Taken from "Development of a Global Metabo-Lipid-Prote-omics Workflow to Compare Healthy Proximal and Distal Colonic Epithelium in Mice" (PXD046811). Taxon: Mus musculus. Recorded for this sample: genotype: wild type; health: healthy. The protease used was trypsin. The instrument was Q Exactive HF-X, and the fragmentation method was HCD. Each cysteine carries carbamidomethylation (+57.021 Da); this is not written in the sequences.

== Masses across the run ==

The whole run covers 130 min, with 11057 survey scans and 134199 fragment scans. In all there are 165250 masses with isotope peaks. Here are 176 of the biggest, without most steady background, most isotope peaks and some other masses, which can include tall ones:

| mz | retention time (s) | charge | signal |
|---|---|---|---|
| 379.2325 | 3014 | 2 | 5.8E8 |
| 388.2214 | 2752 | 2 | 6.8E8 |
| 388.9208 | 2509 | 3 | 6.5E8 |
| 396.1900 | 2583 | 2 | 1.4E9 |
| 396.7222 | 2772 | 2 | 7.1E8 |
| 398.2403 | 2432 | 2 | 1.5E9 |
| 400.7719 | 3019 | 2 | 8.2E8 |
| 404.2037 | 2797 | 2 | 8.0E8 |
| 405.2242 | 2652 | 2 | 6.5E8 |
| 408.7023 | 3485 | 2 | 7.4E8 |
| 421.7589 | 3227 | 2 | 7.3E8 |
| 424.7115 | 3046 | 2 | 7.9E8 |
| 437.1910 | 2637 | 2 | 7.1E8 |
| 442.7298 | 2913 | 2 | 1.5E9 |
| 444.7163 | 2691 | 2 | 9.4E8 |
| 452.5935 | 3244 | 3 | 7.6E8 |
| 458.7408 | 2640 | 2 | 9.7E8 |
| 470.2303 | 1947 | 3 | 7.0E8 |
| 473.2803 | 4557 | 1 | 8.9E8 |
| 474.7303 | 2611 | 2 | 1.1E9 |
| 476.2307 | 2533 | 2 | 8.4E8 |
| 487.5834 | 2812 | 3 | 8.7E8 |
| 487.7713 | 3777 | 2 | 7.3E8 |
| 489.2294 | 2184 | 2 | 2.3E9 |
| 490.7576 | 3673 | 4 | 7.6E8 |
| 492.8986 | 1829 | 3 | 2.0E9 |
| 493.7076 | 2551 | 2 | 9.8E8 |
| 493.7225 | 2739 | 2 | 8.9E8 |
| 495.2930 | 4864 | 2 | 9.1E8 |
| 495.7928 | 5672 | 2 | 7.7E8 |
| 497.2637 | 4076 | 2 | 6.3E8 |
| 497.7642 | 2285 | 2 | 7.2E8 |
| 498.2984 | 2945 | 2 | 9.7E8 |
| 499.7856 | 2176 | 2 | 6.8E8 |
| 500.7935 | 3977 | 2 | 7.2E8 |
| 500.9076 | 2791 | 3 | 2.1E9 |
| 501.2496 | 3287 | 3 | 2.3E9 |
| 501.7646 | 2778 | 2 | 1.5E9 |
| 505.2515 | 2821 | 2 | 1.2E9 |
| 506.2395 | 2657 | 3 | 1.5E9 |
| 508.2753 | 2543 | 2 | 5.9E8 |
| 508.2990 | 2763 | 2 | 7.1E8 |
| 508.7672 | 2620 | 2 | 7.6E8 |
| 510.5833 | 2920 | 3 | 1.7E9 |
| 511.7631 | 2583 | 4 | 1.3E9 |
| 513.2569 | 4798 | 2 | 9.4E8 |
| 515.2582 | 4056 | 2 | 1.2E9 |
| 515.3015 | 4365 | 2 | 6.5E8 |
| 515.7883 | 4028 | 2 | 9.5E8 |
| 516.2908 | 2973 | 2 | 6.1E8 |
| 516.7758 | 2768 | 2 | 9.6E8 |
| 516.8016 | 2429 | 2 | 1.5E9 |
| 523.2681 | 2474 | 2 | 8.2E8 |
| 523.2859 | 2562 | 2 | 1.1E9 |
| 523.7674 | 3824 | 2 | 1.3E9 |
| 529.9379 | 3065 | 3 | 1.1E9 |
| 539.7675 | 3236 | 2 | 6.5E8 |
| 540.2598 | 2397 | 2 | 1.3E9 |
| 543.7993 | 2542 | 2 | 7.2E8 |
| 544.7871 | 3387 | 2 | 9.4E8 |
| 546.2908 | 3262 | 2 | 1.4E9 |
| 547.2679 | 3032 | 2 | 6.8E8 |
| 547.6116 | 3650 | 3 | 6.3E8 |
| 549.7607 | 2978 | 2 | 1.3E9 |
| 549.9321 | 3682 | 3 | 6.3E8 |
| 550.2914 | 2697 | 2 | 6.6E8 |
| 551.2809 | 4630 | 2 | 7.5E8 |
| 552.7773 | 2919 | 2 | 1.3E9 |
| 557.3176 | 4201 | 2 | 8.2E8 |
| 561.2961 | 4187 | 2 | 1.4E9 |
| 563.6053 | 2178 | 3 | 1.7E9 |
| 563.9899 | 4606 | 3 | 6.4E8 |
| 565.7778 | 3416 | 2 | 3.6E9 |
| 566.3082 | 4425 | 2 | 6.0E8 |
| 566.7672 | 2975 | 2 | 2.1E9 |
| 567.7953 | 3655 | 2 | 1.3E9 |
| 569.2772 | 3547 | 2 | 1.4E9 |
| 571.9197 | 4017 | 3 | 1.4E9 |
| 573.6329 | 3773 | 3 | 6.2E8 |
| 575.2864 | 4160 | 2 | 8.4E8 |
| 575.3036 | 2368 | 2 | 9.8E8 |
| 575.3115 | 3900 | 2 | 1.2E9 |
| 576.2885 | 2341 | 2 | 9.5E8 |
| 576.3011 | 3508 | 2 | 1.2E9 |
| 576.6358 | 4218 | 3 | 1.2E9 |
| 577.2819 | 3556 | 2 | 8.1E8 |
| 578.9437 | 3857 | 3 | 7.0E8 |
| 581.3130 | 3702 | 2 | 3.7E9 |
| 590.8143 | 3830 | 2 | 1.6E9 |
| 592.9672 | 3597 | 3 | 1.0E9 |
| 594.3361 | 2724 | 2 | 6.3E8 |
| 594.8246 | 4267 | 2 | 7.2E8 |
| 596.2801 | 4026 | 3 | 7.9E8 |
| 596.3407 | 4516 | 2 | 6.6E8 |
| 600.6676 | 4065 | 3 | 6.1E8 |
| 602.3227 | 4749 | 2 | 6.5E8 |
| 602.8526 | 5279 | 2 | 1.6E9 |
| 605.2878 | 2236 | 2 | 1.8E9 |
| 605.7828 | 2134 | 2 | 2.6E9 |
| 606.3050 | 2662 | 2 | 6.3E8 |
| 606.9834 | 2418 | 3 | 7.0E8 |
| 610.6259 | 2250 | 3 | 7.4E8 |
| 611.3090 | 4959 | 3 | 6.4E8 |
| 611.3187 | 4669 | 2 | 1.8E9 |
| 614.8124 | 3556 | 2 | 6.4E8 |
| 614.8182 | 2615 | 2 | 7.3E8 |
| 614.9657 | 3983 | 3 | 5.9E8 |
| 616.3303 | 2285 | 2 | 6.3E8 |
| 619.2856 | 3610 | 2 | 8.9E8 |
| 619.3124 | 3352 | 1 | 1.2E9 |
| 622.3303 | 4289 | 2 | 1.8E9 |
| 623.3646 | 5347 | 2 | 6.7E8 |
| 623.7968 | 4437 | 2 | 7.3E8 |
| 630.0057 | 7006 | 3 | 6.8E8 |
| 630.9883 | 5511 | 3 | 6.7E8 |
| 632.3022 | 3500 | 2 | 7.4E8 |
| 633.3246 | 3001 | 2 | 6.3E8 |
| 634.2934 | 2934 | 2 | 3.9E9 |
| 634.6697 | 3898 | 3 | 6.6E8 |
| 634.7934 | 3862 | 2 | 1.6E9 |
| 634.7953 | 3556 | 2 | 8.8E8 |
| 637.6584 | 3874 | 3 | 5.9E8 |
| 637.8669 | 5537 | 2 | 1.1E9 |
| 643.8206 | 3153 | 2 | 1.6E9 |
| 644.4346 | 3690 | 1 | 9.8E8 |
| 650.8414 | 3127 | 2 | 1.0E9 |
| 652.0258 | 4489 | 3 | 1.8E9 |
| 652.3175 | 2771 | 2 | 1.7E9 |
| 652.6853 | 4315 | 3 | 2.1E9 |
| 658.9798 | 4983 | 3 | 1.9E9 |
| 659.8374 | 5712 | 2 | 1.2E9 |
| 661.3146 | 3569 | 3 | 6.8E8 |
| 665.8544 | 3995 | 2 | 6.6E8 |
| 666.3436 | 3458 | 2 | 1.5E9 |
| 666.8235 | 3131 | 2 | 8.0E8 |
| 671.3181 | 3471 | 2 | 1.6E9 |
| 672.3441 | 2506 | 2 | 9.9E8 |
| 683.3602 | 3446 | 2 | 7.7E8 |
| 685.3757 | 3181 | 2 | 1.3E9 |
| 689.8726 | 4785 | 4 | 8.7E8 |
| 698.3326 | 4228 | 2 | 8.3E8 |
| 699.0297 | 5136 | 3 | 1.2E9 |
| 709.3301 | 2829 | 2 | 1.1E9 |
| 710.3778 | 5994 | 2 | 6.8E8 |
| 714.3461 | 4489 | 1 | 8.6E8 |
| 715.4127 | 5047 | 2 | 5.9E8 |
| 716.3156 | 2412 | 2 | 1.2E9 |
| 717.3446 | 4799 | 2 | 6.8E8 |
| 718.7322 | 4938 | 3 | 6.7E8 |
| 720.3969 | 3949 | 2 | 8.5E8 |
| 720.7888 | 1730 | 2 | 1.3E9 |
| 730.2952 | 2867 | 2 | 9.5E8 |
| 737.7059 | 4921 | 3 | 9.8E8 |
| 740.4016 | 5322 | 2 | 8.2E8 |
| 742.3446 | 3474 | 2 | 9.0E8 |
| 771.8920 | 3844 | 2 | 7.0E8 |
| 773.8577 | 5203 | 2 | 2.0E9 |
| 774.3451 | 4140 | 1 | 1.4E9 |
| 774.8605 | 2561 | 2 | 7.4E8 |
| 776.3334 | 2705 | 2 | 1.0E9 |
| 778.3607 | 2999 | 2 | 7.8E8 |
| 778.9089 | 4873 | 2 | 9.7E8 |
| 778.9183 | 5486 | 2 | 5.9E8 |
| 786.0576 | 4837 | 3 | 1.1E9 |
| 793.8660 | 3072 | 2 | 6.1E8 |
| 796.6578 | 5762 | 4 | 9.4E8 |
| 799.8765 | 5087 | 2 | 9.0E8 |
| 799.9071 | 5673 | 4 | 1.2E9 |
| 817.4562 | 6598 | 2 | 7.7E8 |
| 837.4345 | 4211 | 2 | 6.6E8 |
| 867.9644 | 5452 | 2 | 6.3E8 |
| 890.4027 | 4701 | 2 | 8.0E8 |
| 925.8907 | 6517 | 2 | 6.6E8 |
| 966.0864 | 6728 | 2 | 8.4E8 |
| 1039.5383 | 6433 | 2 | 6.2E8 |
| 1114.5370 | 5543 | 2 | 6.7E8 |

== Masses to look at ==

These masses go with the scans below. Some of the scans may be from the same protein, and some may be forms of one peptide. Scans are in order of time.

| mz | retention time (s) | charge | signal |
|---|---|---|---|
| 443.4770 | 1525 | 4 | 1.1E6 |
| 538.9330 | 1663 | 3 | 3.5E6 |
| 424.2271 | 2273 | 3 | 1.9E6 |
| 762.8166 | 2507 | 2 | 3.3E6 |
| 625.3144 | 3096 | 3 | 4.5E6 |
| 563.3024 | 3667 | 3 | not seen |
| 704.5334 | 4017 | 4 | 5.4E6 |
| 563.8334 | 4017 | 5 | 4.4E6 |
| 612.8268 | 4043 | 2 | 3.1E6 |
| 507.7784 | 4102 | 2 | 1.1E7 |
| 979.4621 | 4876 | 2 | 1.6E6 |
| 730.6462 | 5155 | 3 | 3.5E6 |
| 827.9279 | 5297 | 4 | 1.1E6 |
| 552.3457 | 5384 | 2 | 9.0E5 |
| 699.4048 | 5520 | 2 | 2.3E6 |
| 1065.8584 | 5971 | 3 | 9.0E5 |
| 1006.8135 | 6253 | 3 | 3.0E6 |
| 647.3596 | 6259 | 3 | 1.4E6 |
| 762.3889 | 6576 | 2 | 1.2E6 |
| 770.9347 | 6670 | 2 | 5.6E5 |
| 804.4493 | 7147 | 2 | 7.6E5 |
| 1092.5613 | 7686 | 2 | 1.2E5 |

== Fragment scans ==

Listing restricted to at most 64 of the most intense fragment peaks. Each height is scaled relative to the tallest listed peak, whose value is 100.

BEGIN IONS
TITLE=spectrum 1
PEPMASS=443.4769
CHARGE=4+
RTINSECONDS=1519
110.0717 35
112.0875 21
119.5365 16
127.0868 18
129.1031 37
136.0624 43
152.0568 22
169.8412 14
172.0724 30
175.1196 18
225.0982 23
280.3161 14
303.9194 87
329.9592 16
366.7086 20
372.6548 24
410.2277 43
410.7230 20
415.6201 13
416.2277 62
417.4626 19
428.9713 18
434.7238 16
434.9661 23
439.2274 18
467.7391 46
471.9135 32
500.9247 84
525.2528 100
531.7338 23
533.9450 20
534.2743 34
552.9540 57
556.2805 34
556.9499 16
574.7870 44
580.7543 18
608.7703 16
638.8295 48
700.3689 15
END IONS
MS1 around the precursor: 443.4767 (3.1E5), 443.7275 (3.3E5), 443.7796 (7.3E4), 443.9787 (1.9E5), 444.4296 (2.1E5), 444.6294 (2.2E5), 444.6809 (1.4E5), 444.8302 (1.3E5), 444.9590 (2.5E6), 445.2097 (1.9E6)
First choice: NGVSHKVDDSSGSIGRR - very high, 99%
Fragment assignments: immonium H at 110.0717 | immonium R-NH3 at 112.0875 | b2 at 172.0724 | y1 at 175.1196 | internal SH at 225.0982 | y7^2 at 366.7086 | y8^2 at 410.2277 | y9^2 at 467.7391 | y13^3 at 471.9135 | y14^3 at 500.9247 | y10^2 at 525.2528 | y15^3 at 533.9450 | y15^3 13C at 534.2743 | y16^3 at 552.9540 | y11^2 at 574.7870 | y12^2 at 638.8295

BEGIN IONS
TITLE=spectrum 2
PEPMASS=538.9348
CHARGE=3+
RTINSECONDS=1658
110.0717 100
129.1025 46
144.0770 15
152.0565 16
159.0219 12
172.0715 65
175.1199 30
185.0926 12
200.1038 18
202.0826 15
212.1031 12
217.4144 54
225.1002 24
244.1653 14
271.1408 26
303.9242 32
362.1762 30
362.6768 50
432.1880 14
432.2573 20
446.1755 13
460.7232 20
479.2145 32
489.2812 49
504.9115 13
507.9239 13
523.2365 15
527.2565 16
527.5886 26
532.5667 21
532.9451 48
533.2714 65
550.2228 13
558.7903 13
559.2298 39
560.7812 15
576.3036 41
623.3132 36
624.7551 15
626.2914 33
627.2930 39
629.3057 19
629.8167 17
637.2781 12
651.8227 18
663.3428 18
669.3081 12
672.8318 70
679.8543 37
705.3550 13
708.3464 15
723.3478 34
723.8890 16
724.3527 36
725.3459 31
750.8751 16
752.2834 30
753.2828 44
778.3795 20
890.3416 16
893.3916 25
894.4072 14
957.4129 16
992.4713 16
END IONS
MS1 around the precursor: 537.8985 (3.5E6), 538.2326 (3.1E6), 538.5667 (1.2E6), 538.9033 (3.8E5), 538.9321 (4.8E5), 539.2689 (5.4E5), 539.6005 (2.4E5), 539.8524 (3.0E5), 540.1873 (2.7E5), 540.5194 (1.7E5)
Against scan 1, the neutral mass is about 156.10 Da lighter. The peaks in common include that scan's b2 and y1. Shifted by that mass, divided by the ion's charge: scan 1's y12^2 to 560.7812 (y11^2 here).
First choice: NGVSHKVDDSSGSIGR - very high, 99%
Fragment assignments: immonium H at 110.0717 | a2 at 144.0770 | b2 at 172.0715 | y1 at 175.1199 | b3 at 271.1408 | y4 at 432.2573 | y5 at 489.2812 | y11^2 at 560.7812 | y6 at 576.3036 | y12^2 at 629.3057 | y7 at 663.3428 | y13^2 at 672.8318 | b7-NH3 at 705.3550 | y15^2 at 750.8751 | y8 at 778.3795 | y9 at 893.3916 | y10 at 992.4713
Another precursor seems to contribute: DRDYSDHPSGGSYR (3+), giving b4 at 550.2228 | y6 at 626.2914 | y7 at 723.3478 | b6 at 752.2834

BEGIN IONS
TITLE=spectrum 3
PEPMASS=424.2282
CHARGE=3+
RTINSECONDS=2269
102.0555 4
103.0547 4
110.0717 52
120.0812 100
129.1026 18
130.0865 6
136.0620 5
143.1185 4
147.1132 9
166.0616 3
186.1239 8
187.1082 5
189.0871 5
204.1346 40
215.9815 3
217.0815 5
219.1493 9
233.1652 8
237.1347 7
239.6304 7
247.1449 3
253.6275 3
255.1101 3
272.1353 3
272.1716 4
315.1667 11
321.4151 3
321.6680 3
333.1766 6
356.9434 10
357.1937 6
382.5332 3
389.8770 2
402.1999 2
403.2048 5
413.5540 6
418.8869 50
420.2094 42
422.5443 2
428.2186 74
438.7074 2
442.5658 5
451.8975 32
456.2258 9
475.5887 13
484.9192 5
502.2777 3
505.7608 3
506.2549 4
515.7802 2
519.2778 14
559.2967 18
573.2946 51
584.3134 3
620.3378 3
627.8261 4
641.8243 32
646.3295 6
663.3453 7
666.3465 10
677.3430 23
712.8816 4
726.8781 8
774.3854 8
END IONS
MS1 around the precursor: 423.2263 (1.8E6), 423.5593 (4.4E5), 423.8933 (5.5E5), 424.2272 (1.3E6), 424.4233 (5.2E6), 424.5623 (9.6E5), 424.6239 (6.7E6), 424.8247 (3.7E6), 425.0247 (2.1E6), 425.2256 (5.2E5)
First choice: FLVHQGSVNNR - very high, 98%
Fragment assignments: immonium H at 110.0717 | immonium F at 120.0812 | a2 at 233.1652 | y2-NH3 at 272.1353 | b6-NH3^2 at 333.1766 | y3 at 403.2048 | y8^2 at 456.2258 | y4 at 502.2777 | y9^2 at 505.7608 | y6 at 646.3295 | y7 at 774.3854

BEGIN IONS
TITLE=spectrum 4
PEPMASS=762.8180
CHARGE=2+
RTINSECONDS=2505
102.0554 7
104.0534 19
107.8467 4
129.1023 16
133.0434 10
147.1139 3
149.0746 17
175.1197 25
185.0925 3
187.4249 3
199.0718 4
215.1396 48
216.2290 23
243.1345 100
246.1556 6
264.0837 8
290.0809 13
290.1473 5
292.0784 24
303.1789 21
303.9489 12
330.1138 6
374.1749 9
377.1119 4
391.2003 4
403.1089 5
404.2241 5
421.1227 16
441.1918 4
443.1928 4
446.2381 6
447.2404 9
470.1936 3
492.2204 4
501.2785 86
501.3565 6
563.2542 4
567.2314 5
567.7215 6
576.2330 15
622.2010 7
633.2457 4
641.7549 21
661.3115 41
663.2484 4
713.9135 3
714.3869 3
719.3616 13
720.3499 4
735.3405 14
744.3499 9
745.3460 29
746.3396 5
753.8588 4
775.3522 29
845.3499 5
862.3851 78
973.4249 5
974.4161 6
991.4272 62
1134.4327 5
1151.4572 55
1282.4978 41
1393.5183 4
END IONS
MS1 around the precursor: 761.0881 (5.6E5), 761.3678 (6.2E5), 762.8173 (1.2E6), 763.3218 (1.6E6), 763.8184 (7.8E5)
First choice: LEMCESNCPTGAR - very high, 99%
Fragment assignments: immonium E at 102.0554 | immonium M at 104.0534 | immonium C(cam) at 133.0434 | y1 at 175.1197 | a2 at 215.1396 | b2 at 243.1345 | y2 at 246.1556 | internal MC-CO at 264.0837 | internal CE at 290.0809 | internal MC at 292.0784 | y3 at 303.1789 | b3 at 374.1749 | internal CES at 377.1119 | internal EMC-H2O at 403.1089 | y4 at 404.2241 | internal EMC at 421.1227 | y5 at 501.2785 | y10-H2O^2 at 567.2314 | y10-NH3^2 at 567.7215 | y10^2 at 576.2330 | y11-NH3^2 at 633.2457 | y11^2 at 641.7549 | y6 at 661.3115 | b5 at 663.2484 | y7 at 775.3522 | y8-NH3 at 845.3499 | y8 at 862.3851 | y9-H2O at 973.4249 | y9 at 991.4272 | y10-NH3 at 1134.4327 | y10 at 1151.4572 | y11 at 1282.4978

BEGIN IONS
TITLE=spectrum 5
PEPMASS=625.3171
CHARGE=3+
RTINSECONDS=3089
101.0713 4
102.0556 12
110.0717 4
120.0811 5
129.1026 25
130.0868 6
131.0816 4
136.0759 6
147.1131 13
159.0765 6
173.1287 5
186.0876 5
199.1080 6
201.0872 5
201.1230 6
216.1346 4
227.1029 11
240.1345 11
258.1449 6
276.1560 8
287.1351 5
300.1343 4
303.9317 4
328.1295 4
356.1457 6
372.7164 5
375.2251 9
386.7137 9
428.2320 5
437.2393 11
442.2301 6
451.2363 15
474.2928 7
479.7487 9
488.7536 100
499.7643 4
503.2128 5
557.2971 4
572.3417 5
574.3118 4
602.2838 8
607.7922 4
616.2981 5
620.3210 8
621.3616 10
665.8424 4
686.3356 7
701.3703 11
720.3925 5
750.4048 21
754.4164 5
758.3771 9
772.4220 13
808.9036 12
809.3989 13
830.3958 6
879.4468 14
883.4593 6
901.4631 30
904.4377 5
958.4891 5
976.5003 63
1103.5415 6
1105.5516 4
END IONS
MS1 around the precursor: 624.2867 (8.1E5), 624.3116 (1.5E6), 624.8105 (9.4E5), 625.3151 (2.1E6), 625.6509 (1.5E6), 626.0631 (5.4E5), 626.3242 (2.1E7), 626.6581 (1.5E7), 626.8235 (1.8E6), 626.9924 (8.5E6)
First choice: GTVTGQVQGPEEKVDAMK - high, 90%
Fragment assignments: immonium Q at 101.0713 | immonium E at 102.0556 | y1-H2O at 129.1026 | y1-NH3 at 130.0868 | a2 at 131.0816 | y1 at 147.1131 | b2 at 159.0765 | b3-H2O at 240.1345 | b3 at 258.1449 | y11-NH3^2 at 607.7922 | y11^2 at 616.2981 | y12^2 at 665.8424 | y14^2 at 758.3771 | y15^2 at 808.9036 | y15^2 13C at 809.3989 | y10 at 1103.5415

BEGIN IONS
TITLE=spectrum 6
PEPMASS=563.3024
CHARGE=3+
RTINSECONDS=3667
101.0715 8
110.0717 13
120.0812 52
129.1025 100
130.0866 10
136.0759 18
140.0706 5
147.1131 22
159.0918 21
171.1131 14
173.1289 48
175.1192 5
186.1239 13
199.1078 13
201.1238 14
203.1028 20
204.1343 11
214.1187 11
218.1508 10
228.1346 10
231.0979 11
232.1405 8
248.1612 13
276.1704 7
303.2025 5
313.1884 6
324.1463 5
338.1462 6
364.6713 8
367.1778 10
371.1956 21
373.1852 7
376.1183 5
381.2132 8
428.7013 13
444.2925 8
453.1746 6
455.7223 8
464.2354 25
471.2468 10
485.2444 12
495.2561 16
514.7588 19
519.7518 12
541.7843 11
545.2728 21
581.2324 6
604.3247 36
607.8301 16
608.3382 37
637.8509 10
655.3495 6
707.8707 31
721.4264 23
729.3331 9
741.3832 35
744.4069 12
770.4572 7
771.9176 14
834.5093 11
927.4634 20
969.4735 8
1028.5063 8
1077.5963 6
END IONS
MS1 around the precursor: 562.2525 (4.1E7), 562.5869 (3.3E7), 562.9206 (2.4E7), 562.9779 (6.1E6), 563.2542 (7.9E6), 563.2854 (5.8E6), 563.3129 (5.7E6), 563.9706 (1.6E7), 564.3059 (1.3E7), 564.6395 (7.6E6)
First choice: TVN(+0.98)VVQFEPNKGAVGK - very low, 30%; else TVNVVQ(+0.98)FEPNKGAVGK - very low, 25%; else TVNVVQFEPN(+0.98)KGAVGK - very low, 5%; else something unlisted - low, 40%
Same sequence; the site is what is uncertain.
Fragment assignments under the best match: immonium Q at 101.0715 | immonium F at 120.0812 | y1-H2O at 129.1025 | y1-NH3 at 130.0866 | y1 at 147.1131 | a2 at 173.1289 | y2-H2O at 186.1239 | b2 at 201.1238 | y2 at 204.1343 | y3 at 303.2025 | y14^2 at 744.4069 | y8 at 770.4572

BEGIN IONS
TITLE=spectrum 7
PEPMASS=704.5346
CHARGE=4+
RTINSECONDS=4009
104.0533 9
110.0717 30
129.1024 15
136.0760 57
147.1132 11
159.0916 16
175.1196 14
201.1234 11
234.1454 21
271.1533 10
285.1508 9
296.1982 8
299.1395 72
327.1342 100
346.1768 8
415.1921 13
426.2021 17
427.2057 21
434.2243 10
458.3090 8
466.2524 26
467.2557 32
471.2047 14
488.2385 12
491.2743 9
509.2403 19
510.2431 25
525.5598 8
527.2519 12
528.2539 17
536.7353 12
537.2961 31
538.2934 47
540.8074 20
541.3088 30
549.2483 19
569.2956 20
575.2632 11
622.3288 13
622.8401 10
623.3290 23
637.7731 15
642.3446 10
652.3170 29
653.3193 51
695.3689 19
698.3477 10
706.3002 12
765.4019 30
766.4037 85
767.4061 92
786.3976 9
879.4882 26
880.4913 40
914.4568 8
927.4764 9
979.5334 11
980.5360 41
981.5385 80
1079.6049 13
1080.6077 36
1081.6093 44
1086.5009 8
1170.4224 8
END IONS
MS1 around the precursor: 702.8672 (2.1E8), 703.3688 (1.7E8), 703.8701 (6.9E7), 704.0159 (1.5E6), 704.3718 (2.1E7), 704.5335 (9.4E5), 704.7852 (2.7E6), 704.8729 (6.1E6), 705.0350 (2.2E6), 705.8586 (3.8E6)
First choice: FRQHMENEMAHYACDCWDAESK - very high, 99%
Fragment assignments: immonium M at 104.0533 | immonium H at 110.0717 | y1-H2O at 129.1024 | immonium Y at 136.0760 | y1 at 147.1132 | immonium W at 159.0916 | y2 at 234.1454 | b4^2 at 285.1508 | b6^2 at 415.1921 | y4 at 434.2243 | b11^3 at 471.2047 | b12^3 at 525.5598 | b8^2 at 536.7353 | y5 at 549.2483 | b4 at 569.2956 | b10^2 at 637.7731 | b11^2 at 706.3002 | y9 at 1170.4224
Another precursor seems to contribute: KAGTQELDDQIQANLPDEK (3+), giving y4 at 488.2385 | y7 at 786.3976 | y8 at 914.4568 | b10 at 1086.5009

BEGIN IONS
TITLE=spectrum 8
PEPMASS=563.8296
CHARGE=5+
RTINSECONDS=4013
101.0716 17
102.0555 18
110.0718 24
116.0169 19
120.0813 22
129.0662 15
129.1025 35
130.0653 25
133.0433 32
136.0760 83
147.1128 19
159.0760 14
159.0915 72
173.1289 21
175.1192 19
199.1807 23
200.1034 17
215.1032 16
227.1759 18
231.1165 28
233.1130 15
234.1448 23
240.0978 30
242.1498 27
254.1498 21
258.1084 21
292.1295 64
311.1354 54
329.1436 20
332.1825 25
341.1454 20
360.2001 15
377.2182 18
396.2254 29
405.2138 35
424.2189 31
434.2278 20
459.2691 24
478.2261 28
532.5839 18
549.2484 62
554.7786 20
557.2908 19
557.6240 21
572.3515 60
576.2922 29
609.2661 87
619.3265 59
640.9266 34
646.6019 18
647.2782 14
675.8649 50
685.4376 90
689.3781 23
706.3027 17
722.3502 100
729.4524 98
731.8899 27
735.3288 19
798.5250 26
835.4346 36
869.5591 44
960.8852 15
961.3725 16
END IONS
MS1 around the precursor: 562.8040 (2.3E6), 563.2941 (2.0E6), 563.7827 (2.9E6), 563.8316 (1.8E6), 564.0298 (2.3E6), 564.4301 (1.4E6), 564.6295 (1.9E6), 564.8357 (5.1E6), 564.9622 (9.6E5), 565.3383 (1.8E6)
Same neutral mass as scan 7, in a different charge state and at about the same time. The peaks in common include scan 7's b11^2, y1, y2, y4 and y5.
First choice: FRQHMENEMAHYACDCWDAESK - high, 90%
Fragment assignments: immonium Q at 101.0716 | immonium E at 102.0555 | immonium H at 110.0718 | immonium F at 120.0813 | y1-H2O at 129.1025 | immonium C(cam) at 133.0433 | immonium Y at 136.0760 | y1 at 147.1128 | immonium W at 159.0915 | y2 at 234.1448 | y4 at 434.2278 | y5 at 549.2484 | b15^3 at 640.9266 | b11^2 at 706.3027 | y6 at 735.3288 | b15^2 at 960.8852
Another precursor seems to contribute: GAYLLMESSR (2+), giving b2 at 129.0662 | y1 at 175.1192 | b3 at 292.1295 | b4 at 405.2138 | y4 at 478.2261 | y5 at 609.2661 | y6 at 722.3502 | y7 at 835.4346

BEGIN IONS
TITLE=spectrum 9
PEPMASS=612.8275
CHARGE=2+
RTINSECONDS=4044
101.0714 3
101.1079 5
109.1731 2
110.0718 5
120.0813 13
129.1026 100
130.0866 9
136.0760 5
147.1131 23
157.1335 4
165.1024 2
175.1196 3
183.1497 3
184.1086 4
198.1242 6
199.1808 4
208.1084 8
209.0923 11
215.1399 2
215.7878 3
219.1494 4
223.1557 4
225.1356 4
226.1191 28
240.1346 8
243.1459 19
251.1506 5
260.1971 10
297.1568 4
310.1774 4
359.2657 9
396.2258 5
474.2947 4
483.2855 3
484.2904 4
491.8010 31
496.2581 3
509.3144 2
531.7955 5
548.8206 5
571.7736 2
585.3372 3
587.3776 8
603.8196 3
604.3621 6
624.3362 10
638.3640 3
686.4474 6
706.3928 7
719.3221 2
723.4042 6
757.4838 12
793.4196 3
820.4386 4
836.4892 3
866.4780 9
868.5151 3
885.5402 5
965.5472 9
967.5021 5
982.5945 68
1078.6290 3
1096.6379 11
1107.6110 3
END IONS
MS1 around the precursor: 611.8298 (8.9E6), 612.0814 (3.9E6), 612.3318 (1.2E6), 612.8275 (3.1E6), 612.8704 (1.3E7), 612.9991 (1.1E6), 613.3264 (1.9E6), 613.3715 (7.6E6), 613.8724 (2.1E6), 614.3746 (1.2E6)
First choice: EKFNPLWYK - high, 90%
Fragment assignments: immonium K at 101.1079 | immonium F at 120.0813 | y1-H2O at 129.1026 | y1-NH3 at 130.0866 | immonium Y at 136.0760 | y1 at 147.1131 | b2-H2O at 240.1346 | y2 at 310.1774 | y3 at 496.2581 | prec-H2O^2 at 603.8196 | y5 at 706.3928 | y6 at 820.4386 | y7 at 967.5021

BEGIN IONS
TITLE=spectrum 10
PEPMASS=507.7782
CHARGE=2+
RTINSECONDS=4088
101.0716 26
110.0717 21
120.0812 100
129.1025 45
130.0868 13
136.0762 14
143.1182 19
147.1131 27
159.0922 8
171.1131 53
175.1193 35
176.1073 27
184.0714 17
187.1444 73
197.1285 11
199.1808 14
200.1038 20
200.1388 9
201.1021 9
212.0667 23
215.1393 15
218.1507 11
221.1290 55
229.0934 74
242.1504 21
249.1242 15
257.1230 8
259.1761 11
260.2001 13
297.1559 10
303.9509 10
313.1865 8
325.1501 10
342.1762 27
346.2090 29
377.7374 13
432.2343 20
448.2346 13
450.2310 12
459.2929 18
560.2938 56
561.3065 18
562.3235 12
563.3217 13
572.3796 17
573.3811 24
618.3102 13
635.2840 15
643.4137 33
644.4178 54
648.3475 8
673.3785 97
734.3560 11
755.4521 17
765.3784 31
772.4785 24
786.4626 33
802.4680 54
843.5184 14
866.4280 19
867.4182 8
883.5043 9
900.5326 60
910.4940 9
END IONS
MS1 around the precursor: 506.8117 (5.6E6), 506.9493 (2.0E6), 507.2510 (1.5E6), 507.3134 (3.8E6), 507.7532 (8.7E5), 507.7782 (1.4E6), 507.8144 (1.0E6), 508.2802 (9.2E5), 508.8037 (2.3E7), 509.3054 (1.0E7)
First choice: NNIIQAWR - very high, 99%
Fragment assignments: immonium Q at 101.0716 | immonium W at 159.0922 | y1 at 175.1193 | b2-NH3 at 212.0667 | b2 at 229.0934 | internal IQA at 313.1865 | b3-NH3 at 325.1501 | b3 at 342.1762 | y3 at 432.2343 | y4 at 560.2938 | y5 at 673.3785 | y6 at 786.4626
Another precursor seems to contribute: LGAQALLGAAK (2+), giving y1 at 147.1131 | b2 at 171.1131 | y2 at 218.1507 | b3 at 242.1504 | y4 at 346.2090 | y5 at 459.2929 | y6 at 572.3796 | y7 at 643.4137

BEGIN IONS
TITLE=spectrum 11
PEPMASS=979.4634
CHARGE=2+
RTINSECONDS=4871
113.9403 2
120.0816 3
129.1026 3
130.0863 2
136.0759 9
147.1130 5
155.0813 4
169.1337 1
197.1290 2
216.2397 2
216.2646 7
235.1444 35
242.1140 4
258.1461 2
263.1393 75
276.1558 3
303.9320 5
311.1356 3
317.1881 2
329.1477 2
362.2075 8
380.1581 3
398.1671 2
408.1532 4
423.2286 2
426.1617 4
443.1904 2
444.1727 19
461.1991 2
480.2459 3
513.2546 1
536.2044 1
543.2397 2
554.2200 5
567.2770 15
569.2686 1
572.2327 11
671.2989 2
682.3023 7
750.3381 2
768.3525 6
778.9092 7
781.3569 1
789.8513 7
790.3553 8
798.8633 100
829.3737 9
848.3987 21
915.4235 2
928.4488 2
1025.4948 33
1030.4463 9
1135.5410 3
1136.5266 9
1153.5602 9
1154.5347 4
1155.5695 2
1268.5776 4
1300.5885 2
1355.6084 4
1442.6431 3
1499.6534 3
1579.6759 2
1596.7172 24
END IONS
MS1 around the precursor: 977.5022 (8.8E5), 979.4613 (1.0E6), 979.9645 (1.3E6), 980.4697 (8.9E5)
First choice: YVVPGSSDQPVFDSGFEK - very high, 99%
Fragment assignments: immonium F at 120.0816 | y1-H2O at 129.1026 | y1-NH3 at 130.0863 | immonium Y at 136.0759 | y1 at 147.1130 | internal PG at 155.0813 | internal VP-CO at 169.1337 | internal VP at 197.1290 | a2 at 235.1444 | internal PGS at 242.1140 | y2-H2O at 258.1461 | b2 at 263.1393 | y2 at 276.1558 | internal PGSS at 329.1477 | b3 at 362.2075 | y3 at 423.2286 | internal PGSSD at 444.1727 | y4 at 480.2459 | y9^2 at 513.2546 | y5 at 567.2770 | internal PGSSDQ at 572.2327 | y6 at 682.3023 | y14^2 at 750.3381 | y15-H2O^2 at 789.8513 | y15-NH3^2 at 790.3553 | y15^2 at 798.8633 | y7 at 829.3737 | y16^2 at 848.3987 | b9-H2O at 915.4235 | y8 at 928.4488 | y9 at 1025.4948 | y10-H2O at 1135.5410 | y10-NH3 at 1136.5266 | y10 at 1153.5602 | y11 at 1268.5776 | y12 at 1355.6084 | y13 at 1442.6431 | y14 at 1499.6534 | y15 at 1596.7172

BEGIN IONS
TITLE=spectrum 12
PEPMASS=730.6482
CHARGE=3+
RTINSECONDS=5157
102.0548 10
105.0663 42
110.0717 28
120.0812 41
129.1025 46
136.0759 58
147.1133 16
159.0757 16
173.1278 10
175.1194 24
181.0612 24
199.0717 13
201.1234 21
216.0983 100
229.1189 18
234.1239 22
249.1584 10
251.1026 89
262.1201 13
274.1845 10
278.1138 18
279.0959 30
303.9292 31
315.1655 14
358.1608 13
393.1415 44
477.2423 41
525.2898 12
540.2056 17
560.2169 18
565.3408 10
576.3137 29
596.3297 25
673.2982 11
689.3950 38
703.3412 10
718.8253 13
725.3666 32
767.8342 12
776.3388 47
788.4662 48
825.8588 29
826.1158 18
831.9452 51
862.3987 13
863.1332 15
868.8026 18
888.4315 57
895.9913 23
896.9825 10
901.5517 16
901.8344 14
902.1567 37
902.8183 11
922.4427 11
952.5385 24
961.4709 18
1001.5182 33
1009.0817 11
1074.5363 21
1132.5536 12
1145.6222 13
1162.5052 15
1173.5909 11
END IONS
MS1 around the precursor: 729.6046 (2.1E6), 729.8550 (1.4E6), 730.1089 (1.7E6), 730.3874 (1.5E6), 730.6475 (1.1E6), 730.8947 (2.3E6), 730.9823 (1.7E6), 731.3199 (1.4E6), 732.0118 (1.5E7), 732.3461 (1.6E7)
First choice: DYNFVN(+0.98)GSCMLYEANHVR - very high, 99%
Fragment assignments: immonium E at 102.0548 | immonium H at 110.0717 | immonium F at 120.0812 | immonium Y at 136.0759 | y1 at 175.1194 | a2 at 251.1026 | y2 at 274.1845 | b2 at 279.0959 | b3 at 393.1415 | y4 at 525.2898 | b4 at 540.2056 | y5 at 596.3297 | y12^2 at 718.8253 | y6 at 725.3666 | y13-NH3^2 at 767.8342 | y13^2 at 776.3388 | y14^2 at 825.8588 | y7 at 888.4315 | y8 at 1001.5182 | y9 at 1132.5536

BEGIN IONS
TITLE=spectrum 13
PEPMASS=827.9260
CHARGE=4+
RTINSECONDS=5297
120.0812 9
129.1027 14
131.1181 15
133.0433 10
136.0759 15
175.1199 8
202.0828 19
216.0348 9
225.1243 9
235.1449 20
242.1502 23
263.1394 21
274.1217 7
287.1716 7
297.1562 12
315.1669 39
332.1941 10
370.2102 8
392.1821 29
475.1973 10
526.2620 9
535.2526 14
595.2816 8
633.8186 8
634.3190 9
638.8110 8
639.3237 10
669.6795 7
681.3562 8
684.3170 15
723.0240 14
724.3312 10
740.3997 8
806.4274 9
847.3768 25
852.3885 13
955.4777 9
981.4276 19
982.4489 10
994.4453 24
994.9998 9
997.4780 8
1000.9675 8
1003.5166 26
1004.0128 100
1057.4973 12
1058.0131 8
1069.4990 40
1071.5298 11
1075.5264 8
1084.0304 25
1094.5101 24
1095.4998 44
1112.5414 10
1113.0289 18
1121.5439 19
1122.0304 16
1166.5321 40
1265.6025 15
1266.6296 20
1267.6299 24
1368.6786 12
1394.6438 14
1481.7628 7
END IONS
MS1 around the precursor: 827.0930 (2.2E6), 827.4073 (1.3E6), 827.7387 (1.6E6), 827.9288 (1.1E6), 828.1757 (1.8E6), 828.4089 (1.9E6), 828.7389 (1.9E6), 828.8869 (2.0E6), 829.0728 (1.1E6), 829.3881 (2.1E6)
First choice: LKETAENNLKKPVTDCVISVPSFFTDAER - low, 60%; else something unlisted - low, 40%
Fragment assignments: immonium F at 120.0812 | immonium C(cam) at 133.0433 | y1 at 175.1199 | y9^2 at 535.2526 | y9 at 1069.4990 | y19-H2O^2 at 1075.5264 | y12 at 1368.6786
Another precursor seems to contribute: VYEVATFYTMYNR (2+), giving b2 at 263.1394 | b3 at 392.1821 | y5 at 684.3170 | y6 at 847.3768 | y7 at 994.4453 | y8 at 1095.4998 | y9 at 1166.5321 | y10 at 1265.6025 | y11 at 1394.6438

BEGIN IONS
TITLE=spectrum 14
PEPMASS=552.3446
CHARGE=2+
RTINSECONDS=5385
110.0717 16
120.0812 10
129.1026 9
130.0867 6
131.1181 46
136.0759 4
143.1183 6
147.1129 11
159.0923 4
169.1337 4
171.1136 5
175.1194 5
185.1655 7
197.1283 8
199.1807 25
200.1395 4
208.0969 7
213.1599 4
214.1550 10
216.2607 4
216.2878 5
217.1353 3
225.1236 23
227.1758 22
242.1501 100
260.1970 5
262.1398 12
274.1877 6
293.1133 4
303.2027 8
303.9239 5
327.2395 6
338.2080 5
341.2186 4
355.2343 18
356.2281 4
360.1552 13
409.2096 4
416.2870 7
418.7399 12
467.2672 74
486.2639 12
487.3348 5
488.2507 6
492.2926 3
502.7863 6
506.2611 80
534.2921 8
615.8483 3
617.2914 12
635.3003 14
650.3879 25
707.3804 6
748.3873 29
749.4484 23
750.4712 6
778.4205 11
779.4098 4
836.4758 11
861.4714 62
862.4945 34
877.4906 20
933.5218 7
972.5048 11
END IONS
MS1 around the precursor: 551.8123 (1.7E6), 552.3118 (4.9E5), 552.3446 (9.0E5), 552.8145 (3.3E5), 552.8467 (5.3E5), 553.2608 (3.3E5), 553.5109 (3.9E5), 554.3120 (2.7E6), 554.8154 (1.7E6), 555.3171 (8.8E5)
First choice: AGILVYAIGVK - very high, 99%
Fragment assignments: y1-H2O at 129.1026 | y1-NH3 at 130.0867 | immonium Y at 136.0759 | y1 at 147.1129 | a3 at 214.1550 | b3 at 242.1501 | y3 at 303.2027 | a4 at 327.2395 | internal AIGV at 341.2186 | b4 at 355.2343 | y4 at 416.2870 | y6 at 650.3879
Another precursor seems to contribute: LQLLEPFDK (2+), giving y2 at 262.1398 | y3 at 409.2096 | y4 at 506.2611 | y5 at 635.3003 | y6 at 748.3873 | y7 at 861.4714

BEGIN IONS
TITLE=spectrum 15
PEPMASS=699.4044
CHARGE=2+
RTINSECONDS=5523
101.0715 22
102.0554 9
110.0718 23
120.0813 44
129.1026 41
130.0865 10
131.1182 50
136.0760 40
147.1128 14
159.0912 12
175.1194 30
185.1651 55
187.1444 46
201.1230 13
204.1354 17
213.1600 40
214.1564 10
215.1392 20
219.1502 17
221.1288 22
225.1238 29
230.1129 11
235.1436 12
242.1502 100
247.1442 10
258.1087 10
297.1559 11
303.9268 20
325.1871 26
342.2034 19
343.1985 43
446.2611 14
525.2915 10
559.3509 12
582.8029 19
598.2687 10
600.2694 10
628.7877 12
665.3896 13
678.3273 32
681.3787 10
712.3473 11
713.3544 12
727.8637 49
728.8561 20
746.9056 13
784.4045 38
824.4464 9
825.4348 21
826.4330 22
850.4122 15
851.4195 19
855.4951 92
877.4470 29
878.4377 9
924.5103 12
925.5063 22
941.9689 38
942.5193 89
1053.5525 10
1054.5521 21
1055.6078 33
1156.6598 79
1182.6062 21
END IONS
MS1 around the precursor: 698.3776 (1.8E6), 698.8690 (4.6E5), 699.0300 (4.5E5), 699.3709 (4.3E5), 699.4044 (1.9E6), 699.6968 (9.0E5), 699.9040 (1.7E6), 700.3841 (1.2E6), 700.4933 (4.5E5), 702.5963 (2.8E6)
First choice: LQTLSPAQLLEGK - very high, 99%
Fragment assignments: immonium Q at 101.0715 | immonium E at 102.0554 | y1-H2O at 129.1026 | y1-NH3 at 130.0865 | y1 at 147.1128 | y2 at 204.1354 | a2 at 214.1564 | b2-NH3 at 225.1238 | b2 at 242.1502 | internal PAQ at 297.1559 | b3-H2O at 325.1871 | b3 at 343.1985 | y4 at 446.2611 | y5 at 559.3509 | y8 at 855.4951 | y9-H2O at 924.5103 | y9-NH3 at 925.5063 | y9 at 942.5193 | y10 at 1055.6078 | y11 at 1156.6598

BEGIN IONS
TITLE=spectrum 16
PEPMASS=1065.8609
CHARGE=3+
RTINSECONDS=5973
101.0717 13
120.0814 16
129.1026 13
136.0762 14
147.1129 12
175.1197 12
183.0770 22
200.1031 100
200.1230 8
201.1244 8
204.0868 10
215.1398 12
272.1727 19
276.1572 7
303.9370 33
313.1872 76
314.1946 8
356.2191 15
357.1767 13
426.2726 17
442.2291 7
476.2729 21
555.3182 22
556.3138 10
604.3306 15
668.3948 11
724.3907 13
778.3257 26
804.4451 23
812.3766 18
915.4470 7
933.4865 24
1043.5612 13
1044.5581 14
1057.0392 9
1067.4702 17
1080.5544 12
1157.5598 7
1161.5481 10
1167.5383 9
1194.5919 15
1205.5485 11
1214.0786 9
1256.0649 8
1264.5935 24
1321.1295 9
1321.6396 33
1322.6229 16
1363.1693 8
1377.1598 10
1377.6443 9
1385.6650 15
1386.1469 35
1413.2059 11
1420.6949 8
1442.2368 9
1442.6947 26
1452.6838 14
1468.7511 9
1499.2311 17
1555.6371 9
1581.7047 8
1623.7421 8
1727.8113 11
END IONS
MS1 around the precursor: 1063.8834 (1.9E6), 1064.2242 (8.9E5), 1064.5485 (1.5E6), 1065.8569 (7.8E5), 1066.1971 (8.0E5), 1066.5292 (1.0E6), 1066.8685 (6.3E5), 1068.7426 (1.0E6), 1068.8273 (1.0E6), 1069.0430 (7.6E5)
First choice: AQLLEITNDQDKVFQEENFESLQSLEK - very high, 99%
Fragment assignments: immonium Q at 101.0717 | immonium F at 120.0814 | y1-H2O at 129.1026 | y1 at 147.1129 | b2-NH3 at 183.0770 | b2 at 200.1031 | internal SL at 201.1244 | internal IT at 215.1398 | y2 at 276.1572 | b3 at 313.1872 | internal LLE at 356.2191 | b4 at 426.2726 | y4 at 476.2729 | b5 at 555.3182 | y5 at 604.3306 | b6 at 668.3948 | y7 at 804.4451 | y8 at 933.4865 | y9 at 1080.5544 | y10 at 1194.5919 | y20-NH3^2 at 1205.5485 | y20^2 at 1214.0786 | y21-NH3^2 at 1256.0649 | y21^2 at 1264.5935 | y22^2 at 1321.1295 | y23-NH3^2 at 1377.1598 | y23^2 at 1385.6650 | y12 at 1452.6838 | b13 at 1468.7511 | y14 at 1727.8113

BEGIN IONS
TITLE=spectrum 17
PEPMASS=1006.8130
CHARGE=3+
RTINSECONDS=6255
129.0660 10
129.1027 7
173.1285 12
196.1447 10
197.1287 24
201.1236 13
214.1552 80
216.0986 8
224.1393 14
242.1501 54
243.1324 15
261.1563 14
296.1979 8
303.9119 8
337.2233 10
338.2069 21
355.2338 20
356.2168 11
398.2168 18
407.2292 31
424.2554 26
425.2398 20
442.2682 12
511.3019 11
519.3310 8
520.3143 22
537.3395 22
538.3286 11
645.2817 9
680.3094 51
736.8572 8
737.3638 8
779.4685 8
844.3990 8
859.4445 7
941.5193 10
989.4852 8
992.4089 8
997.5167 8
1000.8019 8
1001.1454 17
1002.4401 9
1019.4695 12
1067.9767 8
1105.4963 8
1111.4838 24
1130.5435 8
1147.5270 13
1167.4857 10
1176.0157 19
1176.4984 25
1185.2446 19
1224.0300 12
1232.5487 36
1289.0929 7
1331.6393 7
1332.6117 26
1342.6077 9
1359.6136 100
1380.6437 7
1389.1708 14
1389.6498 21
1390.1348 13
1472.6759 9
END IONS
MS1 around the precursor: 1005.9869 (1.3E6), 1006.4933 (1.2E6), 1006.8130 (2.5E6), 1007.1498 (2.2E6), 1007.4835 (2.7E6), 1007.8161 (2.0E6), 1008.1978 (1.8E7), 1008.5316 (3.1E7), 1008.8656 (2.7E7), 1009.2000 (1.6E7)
First choice: QIISILESMSNDTNLPDQCNSFLHNK - very high, 99%
Fragment assignments: y1-H2O at 129.1027 | internal IS-CO at 173.1285 | internal IS at 201.1236 | a2 at 214.1552 | internal TN at 216.0986 | b2-H2O at 224.1393 | b2 at 242.1501 | internal LE at 243.1324 | y2 at 261.1563 | b3-H2O at 337.2233 | b3-NH3 at 338.2069 | b3 at 355.2338 | internal ILE at 356.2168 | y3 at 398.2168 | b4-H2O at 424.2554 | b4-NH3 at 425.2398 | b4 at 442.2682 | y4 at 511.3019 | b5-H2O at 537.3395 | b5-NH3 at 538.3286 | y11^2 at 680.3094 | y12^2 at 736.8572 | y12^2 13C at 737.3638 | b7-H2O at 779.4685 | y14^2 at 844.3990 | y7 at 859.4445 | prec-H2O^3 at 1000.8019 | prec-NH3^3 at 1001.1454 | y17^2 at 1002.4401 | y8 at 1019.4695 | y18^2 at 1067.9767 | y19^2 at 1111.4838 | y9 at 1147.5270 | y20-NH3^2 at 1167.4857 | y20^2 at 1176.0157 | y21-NH3^2 at 1224.0300 | y21^2 at 1232.5487 | y22^2 at 1289.0929 | b12 at 1331.6393 | y23^2 at 1332.6117 | y11-NH3 at 1342.6077 | y11 at 1359.6136 | y24-NH3^2 at 1380.6437 | y24^2 at 1389.1708 | y12 at 1472.6759

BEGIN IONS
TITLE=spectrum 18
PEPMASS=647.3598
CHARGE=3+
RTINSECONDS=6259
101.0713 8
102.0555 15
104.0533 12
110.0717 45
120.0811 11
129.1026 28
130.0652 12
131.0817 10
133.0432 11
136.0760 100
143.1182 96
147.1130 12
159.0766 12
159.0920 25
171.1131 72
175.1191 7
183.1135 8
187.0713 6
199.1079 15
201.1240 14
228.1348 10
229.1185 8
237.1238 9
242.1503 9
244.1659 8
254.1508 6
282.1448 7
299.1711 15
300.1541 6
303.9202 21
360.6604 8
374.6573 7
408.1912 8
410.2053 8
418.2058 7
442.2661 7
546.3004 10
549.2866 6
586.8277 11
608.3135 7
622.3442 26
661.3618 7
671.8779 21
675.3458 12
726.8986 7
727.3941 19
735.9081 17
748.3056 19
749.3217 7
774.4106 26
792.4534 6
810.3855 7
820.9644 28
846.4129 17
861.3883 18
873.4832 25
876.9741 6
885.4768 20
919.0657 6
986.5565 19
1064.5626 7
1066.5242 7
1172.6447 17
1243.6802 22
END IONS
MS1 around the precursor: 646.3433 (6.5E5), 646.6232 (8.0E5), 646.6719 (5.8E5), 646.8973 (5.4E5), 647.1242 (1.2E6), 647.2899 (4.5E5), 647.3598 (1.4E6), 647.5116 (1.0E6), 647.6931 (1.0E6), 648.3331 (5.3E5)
First choice: GLEGLQVAWLVVEKNER - very high, 99%
Fragment assignments: immonium Q at 101.0713 | immonium E at 102.0555 | a2 at 143.1182 | immonium W at 159.0920 | b2 at 171.1131 | y1 at 175.1191 | internal EG at 187.0713 | internal VE-CO at 201.1240 | internal QV at 228.1348 | internal VE at 229.1185 | internal LQ at 242.1503 | b3-H2O at 282.1448 | internal GLQ at 299.1711 | b3 at 300.1541 | y3 at 418.2058 | y4 at 546.3004 | y9^2 at 586.8277 | y10^2 at 622.3442 | y11^2 at 671.8779 | y5 at 675.3458 | y12-H2O^2 at 726.8986 | y12-NH3^2 at 727.3941 | y12^2 at 735.9081 | y6 at 774.4106 | y13^2 at 792.4534 | y14^2 at 820.9644 | y7 at 873.4832 | y15-NH3^2 at 876.9741 | y15^2 at 885.4768 | y8 at 986.5565 | y9 at 1172.6447 | y10 at 1243.6802
Another precursor seems to contribute: TGDKWCIYPTYDYTHCLCDSIEHITHSLCTK (6+), giving y1 at 147.1130 | b2 at 159.0766 | y3 at 408.1912 | b6 at 748.3056 | y7 at 846.4129 | b7 at 861.3883

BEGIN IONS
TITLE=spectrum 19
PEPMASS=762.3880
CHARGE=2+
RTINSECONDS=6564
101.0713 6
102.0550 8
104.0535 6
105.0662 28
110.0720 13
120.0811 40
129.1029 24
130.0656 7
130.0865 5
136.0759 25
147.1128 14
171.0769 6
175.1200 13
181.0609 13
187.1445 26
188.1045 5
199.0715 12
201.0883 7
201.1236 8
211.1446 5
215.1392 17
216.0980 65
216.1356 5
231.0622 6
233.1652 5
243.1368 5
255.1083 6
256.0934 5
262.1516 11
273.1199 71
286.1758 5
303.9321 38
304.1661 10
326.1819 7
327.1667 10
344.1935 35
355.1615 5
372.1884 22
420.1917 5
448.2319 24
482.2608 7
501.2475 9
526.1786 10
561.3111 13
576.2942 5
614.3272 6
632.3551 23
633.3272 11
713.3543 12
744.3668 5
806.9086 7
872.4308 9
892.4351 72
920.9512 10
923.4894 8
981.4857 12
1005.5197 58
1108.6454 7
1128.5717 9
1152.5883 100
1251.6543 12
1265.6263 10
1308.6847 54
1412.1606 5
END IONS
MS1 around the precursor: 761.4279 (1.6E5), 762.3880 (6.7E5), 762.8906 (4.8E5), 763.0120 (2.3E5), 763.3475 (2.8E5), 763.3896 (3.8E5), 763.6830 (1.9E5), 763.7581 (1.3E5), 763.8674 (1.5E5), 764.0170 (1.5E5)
First choice: SQGVFLMEAIWSR - very high, 99%
Fragment assignments: immonium Q at 101.0713 | immonium E at 102.0550 | immonium M at 104.0535 | immonium F at 120.0811 | y1 at 175.1200 | a2 at 188.1045 | b2-NH3 at 199.0715 | internal EA at 201.0883 | b2 at 216.0980 | b3-H2O at 255.1083 | b3-NH3 at 256.0934 | y2 at 262.1516 | b3 at 273.1199 | internal GVF at 304.1661 | a4 at 344.1935 | b4-NH3 at 355.1615 | b4 at 372.1884 | y3 at 448.2319 | b5-H2O at 501.2475 | y4 at 561.3111 | b6-H2O at 614.3272 | y5 at 632.3551 | y6-NH3 at 744.3668 | y8 at 1005.5197 | y9 at 1152.5883 | y10 at 1251.6543 | y11 at 1308.6847

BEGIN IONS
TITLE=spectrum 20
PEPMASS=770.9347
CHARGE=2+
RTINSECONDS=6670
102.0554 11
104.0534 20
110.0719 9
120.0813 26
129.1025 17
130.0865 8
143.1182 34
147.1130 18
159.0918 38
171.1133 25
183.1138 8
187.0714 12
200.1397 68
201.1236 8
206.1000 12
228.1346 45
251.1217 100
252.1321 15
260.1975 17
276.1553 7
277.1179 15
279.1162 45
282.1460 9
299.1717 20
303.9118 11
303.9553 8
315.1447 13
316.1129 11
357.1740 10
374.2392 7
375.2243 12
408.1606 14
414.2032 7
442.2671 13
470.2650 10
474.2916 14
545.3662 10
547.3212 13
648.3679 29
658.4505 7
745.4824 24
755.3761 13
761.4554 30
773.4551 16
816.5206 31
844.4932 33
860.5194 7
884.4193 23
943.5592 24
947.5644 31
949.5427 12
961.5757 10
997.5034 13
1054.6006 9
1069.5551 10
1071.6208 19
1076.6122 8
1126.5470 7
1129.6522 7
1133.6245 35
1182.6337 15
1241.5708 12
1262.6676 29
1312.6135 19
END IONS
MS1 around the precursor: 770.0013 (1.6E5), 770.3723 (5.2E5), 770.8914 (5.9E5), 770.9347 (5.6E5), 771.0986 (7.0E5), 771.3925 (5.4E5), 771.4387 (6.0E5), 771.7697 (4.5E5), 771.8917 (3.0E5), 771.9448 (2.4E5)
Compared with scan 18, the neutral mass is about 399.20 Da lighter. The peaks in common include that scan's b2. Shifted by that mass: that scan's y7 to 474.2916 (y4 here), y9 to 773.4551 (y6 here), y10 to 844.4932 (y7 here).
First choice: GLEGLQVAWLVVEK - high, 90%
Fragment assignments: immonium E at 102.0554 | y1-H2O at 129.1025 | y1-NH3 at 130.0865 | a2 at 143.1182 | y1 at 147.1130 | immonium W at 159.0918 | b2 at 171.1133 | y2 at 276.1553 | b3-H2O at 282.1460 | internal GLQ at 299.1717 | b4 at 357.1740 | y3 at 375.2243 | a5 at 442.2671 | b5 at 470.2650 | y4 at 474.2916 | y6 at 773.4551 | y7 at 844.4932 | y8 at 943.5592 | y9-NH3 at 1054.6006 | y9 at 1071.6208
Another precursor seems to contribute: MFEGEMASLTAILK (2+), giving y2 at 260.1975 | b2 at 279.1162 | b3 at 408.1606 | y5 at 545.3662 | y6 at 658.4505 | y7 at 745.4824 | y8 at 816.5206 | y9 at 947.5644 | y11 at 1133.6245 | y12 at 1262.6676

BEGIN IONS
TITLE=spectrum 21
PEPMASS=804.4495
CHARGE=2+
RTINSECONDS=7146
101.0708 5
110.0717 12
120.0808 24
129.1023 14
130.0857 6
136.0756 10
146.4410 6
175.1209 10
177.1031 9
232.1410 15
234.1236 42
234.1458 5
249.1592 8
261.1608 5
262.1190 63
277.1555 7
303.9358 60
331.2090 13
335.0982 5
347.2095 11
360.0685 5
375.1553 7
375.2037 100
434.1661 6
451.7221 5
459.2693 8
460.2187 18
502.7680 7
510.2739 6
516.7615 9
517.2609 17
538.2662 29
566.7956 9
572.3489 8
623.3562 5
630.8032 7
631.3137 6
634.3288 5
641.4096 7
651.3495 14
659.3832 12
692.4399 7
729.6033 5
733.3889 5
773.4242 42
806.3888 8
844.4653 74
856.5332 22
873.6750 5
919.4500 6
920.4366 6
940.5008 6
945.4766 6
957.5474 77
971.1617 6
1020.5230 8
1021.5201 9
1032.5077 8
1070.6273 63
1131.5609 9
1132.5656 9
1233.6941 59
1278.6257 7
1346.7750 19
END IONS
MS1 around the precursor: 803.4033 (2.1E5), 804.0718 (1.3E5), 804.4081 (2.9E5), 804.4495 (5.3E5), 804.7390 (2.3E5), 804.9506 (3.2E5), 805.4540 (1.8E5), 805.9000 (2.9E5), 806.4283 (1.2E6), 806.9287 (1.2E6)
First choice: NFLYILANSLQVGR - very high, 99%
Fragment assignments: immonium Q at 101.0708 | immonium F at 120.0808 | immonium Y at 136.0756 | y1 at 175.1209 | y2 at 232.1410 | a2 at 234.1236 | internal LY-CO at 249.1592 | internal FL at 261.1608 | b2 at 262.1190 | internal LY at 277.1555 | y3 at 331.2090 | a3 at 347.2095 | b3 at 375.2037 | y4 at 459.2693 | a4 at 510.2739 | b4 at 538.2662 | y5 at 572.3489 | a5 at 623.3562 | b5-NH3 at 634.3288 | b5 at 651.3495 | y6 at 659.3832 | y7 at 773.4242 | y8 at 844.4653 | y9 at 957.5474 | y10 at 1070.6273 | y11 at 1233.6941 | y12 at 1346.7750

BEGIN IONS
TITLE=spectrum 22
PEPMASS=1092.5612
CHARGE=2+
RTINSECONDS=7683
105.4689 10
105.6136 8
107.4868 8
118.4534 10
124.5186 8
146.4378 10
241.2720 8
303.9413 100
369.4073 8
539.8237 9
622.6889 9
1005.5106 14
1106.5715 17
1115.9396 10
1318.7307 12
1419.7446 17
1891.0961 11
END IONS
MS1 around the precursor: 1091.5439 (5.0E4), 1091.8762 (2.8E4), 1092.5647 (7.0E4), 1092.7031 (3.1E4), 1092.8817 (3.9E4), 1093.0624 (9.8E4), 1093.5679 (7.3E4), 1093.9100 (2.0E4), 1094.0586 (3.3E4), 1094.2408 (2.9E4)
First choice: WSGATYVTLVTPFLLNMDR - low, 60%; else something unlisted - low, 40%
Fragment assignments: y8 at 1005.5106 | y9 at 1106.5715 | y11 at 1318.7307 | y12 at 1419.7446

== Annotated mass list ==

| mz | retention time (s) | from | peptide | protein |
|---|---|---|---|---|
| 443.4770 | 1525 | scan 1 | NGVSHKVDDSSGSIGRR | Gars1 |
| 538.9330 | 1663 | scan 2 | NGVSHKVDDSSGSIGR | Gars1 |
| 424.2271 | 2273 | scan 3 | FLVHQGSVNNR | Col6a4 |
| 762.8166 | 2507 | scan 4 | LEMCESNCPTGAR | Col6a4 |
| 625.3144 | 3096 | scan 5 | GTVTGQVQGPEEKVDAMK | Acyp2 |
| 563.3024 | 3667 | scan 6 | TVN(+0.98)VVQFEPNKGAVGK (only a guess) | Gars1, if the peptide is right |
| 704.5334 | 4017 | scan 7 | FRQHMENEMAHYACDCWDAESK | Gars1 |
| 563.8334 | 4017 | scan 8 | FRQHMENEMAHYACDCWDAESK | Gars1 |
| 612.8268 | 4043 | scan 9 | EKFNPLWYK | Enpp1 |
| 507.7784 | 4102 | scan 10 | NNIIQAWR | Gars1 |
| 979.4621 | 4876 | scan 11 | YVVPGSSDQPVFDSGFEK | Col6a4 |
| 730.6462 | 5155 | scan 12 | DYNFVN(+0.98)GSCMLYEANHVR | Dhdh |
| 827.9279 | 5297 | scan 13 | LKETAENNLKKPVTDCVISVPSFFTDAER (uncertain) | Hsph1, if the peptide is right |
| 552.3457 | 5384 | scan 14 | AGILVYAIGVK | Col6a4 |
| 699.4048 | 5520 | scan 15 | LQTLSPAQLLEGK | Vsig10 |
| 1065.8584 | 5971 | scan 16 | AQLLEITNDQDKVFQEENFESLQSLEK | Col6a4 |
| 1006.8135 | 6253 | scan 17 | QIISILESMSNDTNLPDQCNSFLHNK | Map3k20 |
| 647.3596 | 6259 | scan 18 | GLEGLQVAWLVVEKNER | Map3k20 |
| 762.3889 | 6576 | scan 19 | SQGVFLMEAIWSR | Dhdh |
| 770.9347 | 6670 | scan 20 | GLEGLQVAWLVVEK | Map3k20 |
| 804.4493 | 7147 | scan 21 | NFLYILANSLQVGR | Col6a4 |
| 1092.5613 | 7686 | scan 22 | WSGATYVTLVTPFLLNMDR (uncertain) | Rtn4ip1, if the peptide is right |

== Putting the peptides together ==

- Scans 1, 2, 7, 8 and 10: 4 peptides of Glycine--tRNA ligase (Gars1, Q9CZD3). These scans cover residues 149-156, 419-440 and 631-647 of its 729 residues. Scan 6 may belong here too.
- Scans 3, 4, 11, 14, 16 and 21: 6 peptides of Collagen alpha-4(VI) chain (Col6a4, A2AX52). These scans cover residues 53-66, 161-171, 1171-1197, 1261-1278, 1287-1297 and 1806-1818 of its 2309 residues.
- Scans 12 and 19: 2 peptides of Trans-1,2-dihydrobenzene-1,2-diol dehydrogenase (Dhdh, Q9DBB8). These scans cover residues 115-127 and 275-292 of its 333 residues.
- Scans 17, 18 and 20: 3 peptides of Mitogen-activated protein kinase kinase kinase 20 (Map3k20, Q9ESL4). These scans cover residues 208-224 and 255-280 of its 802 residues.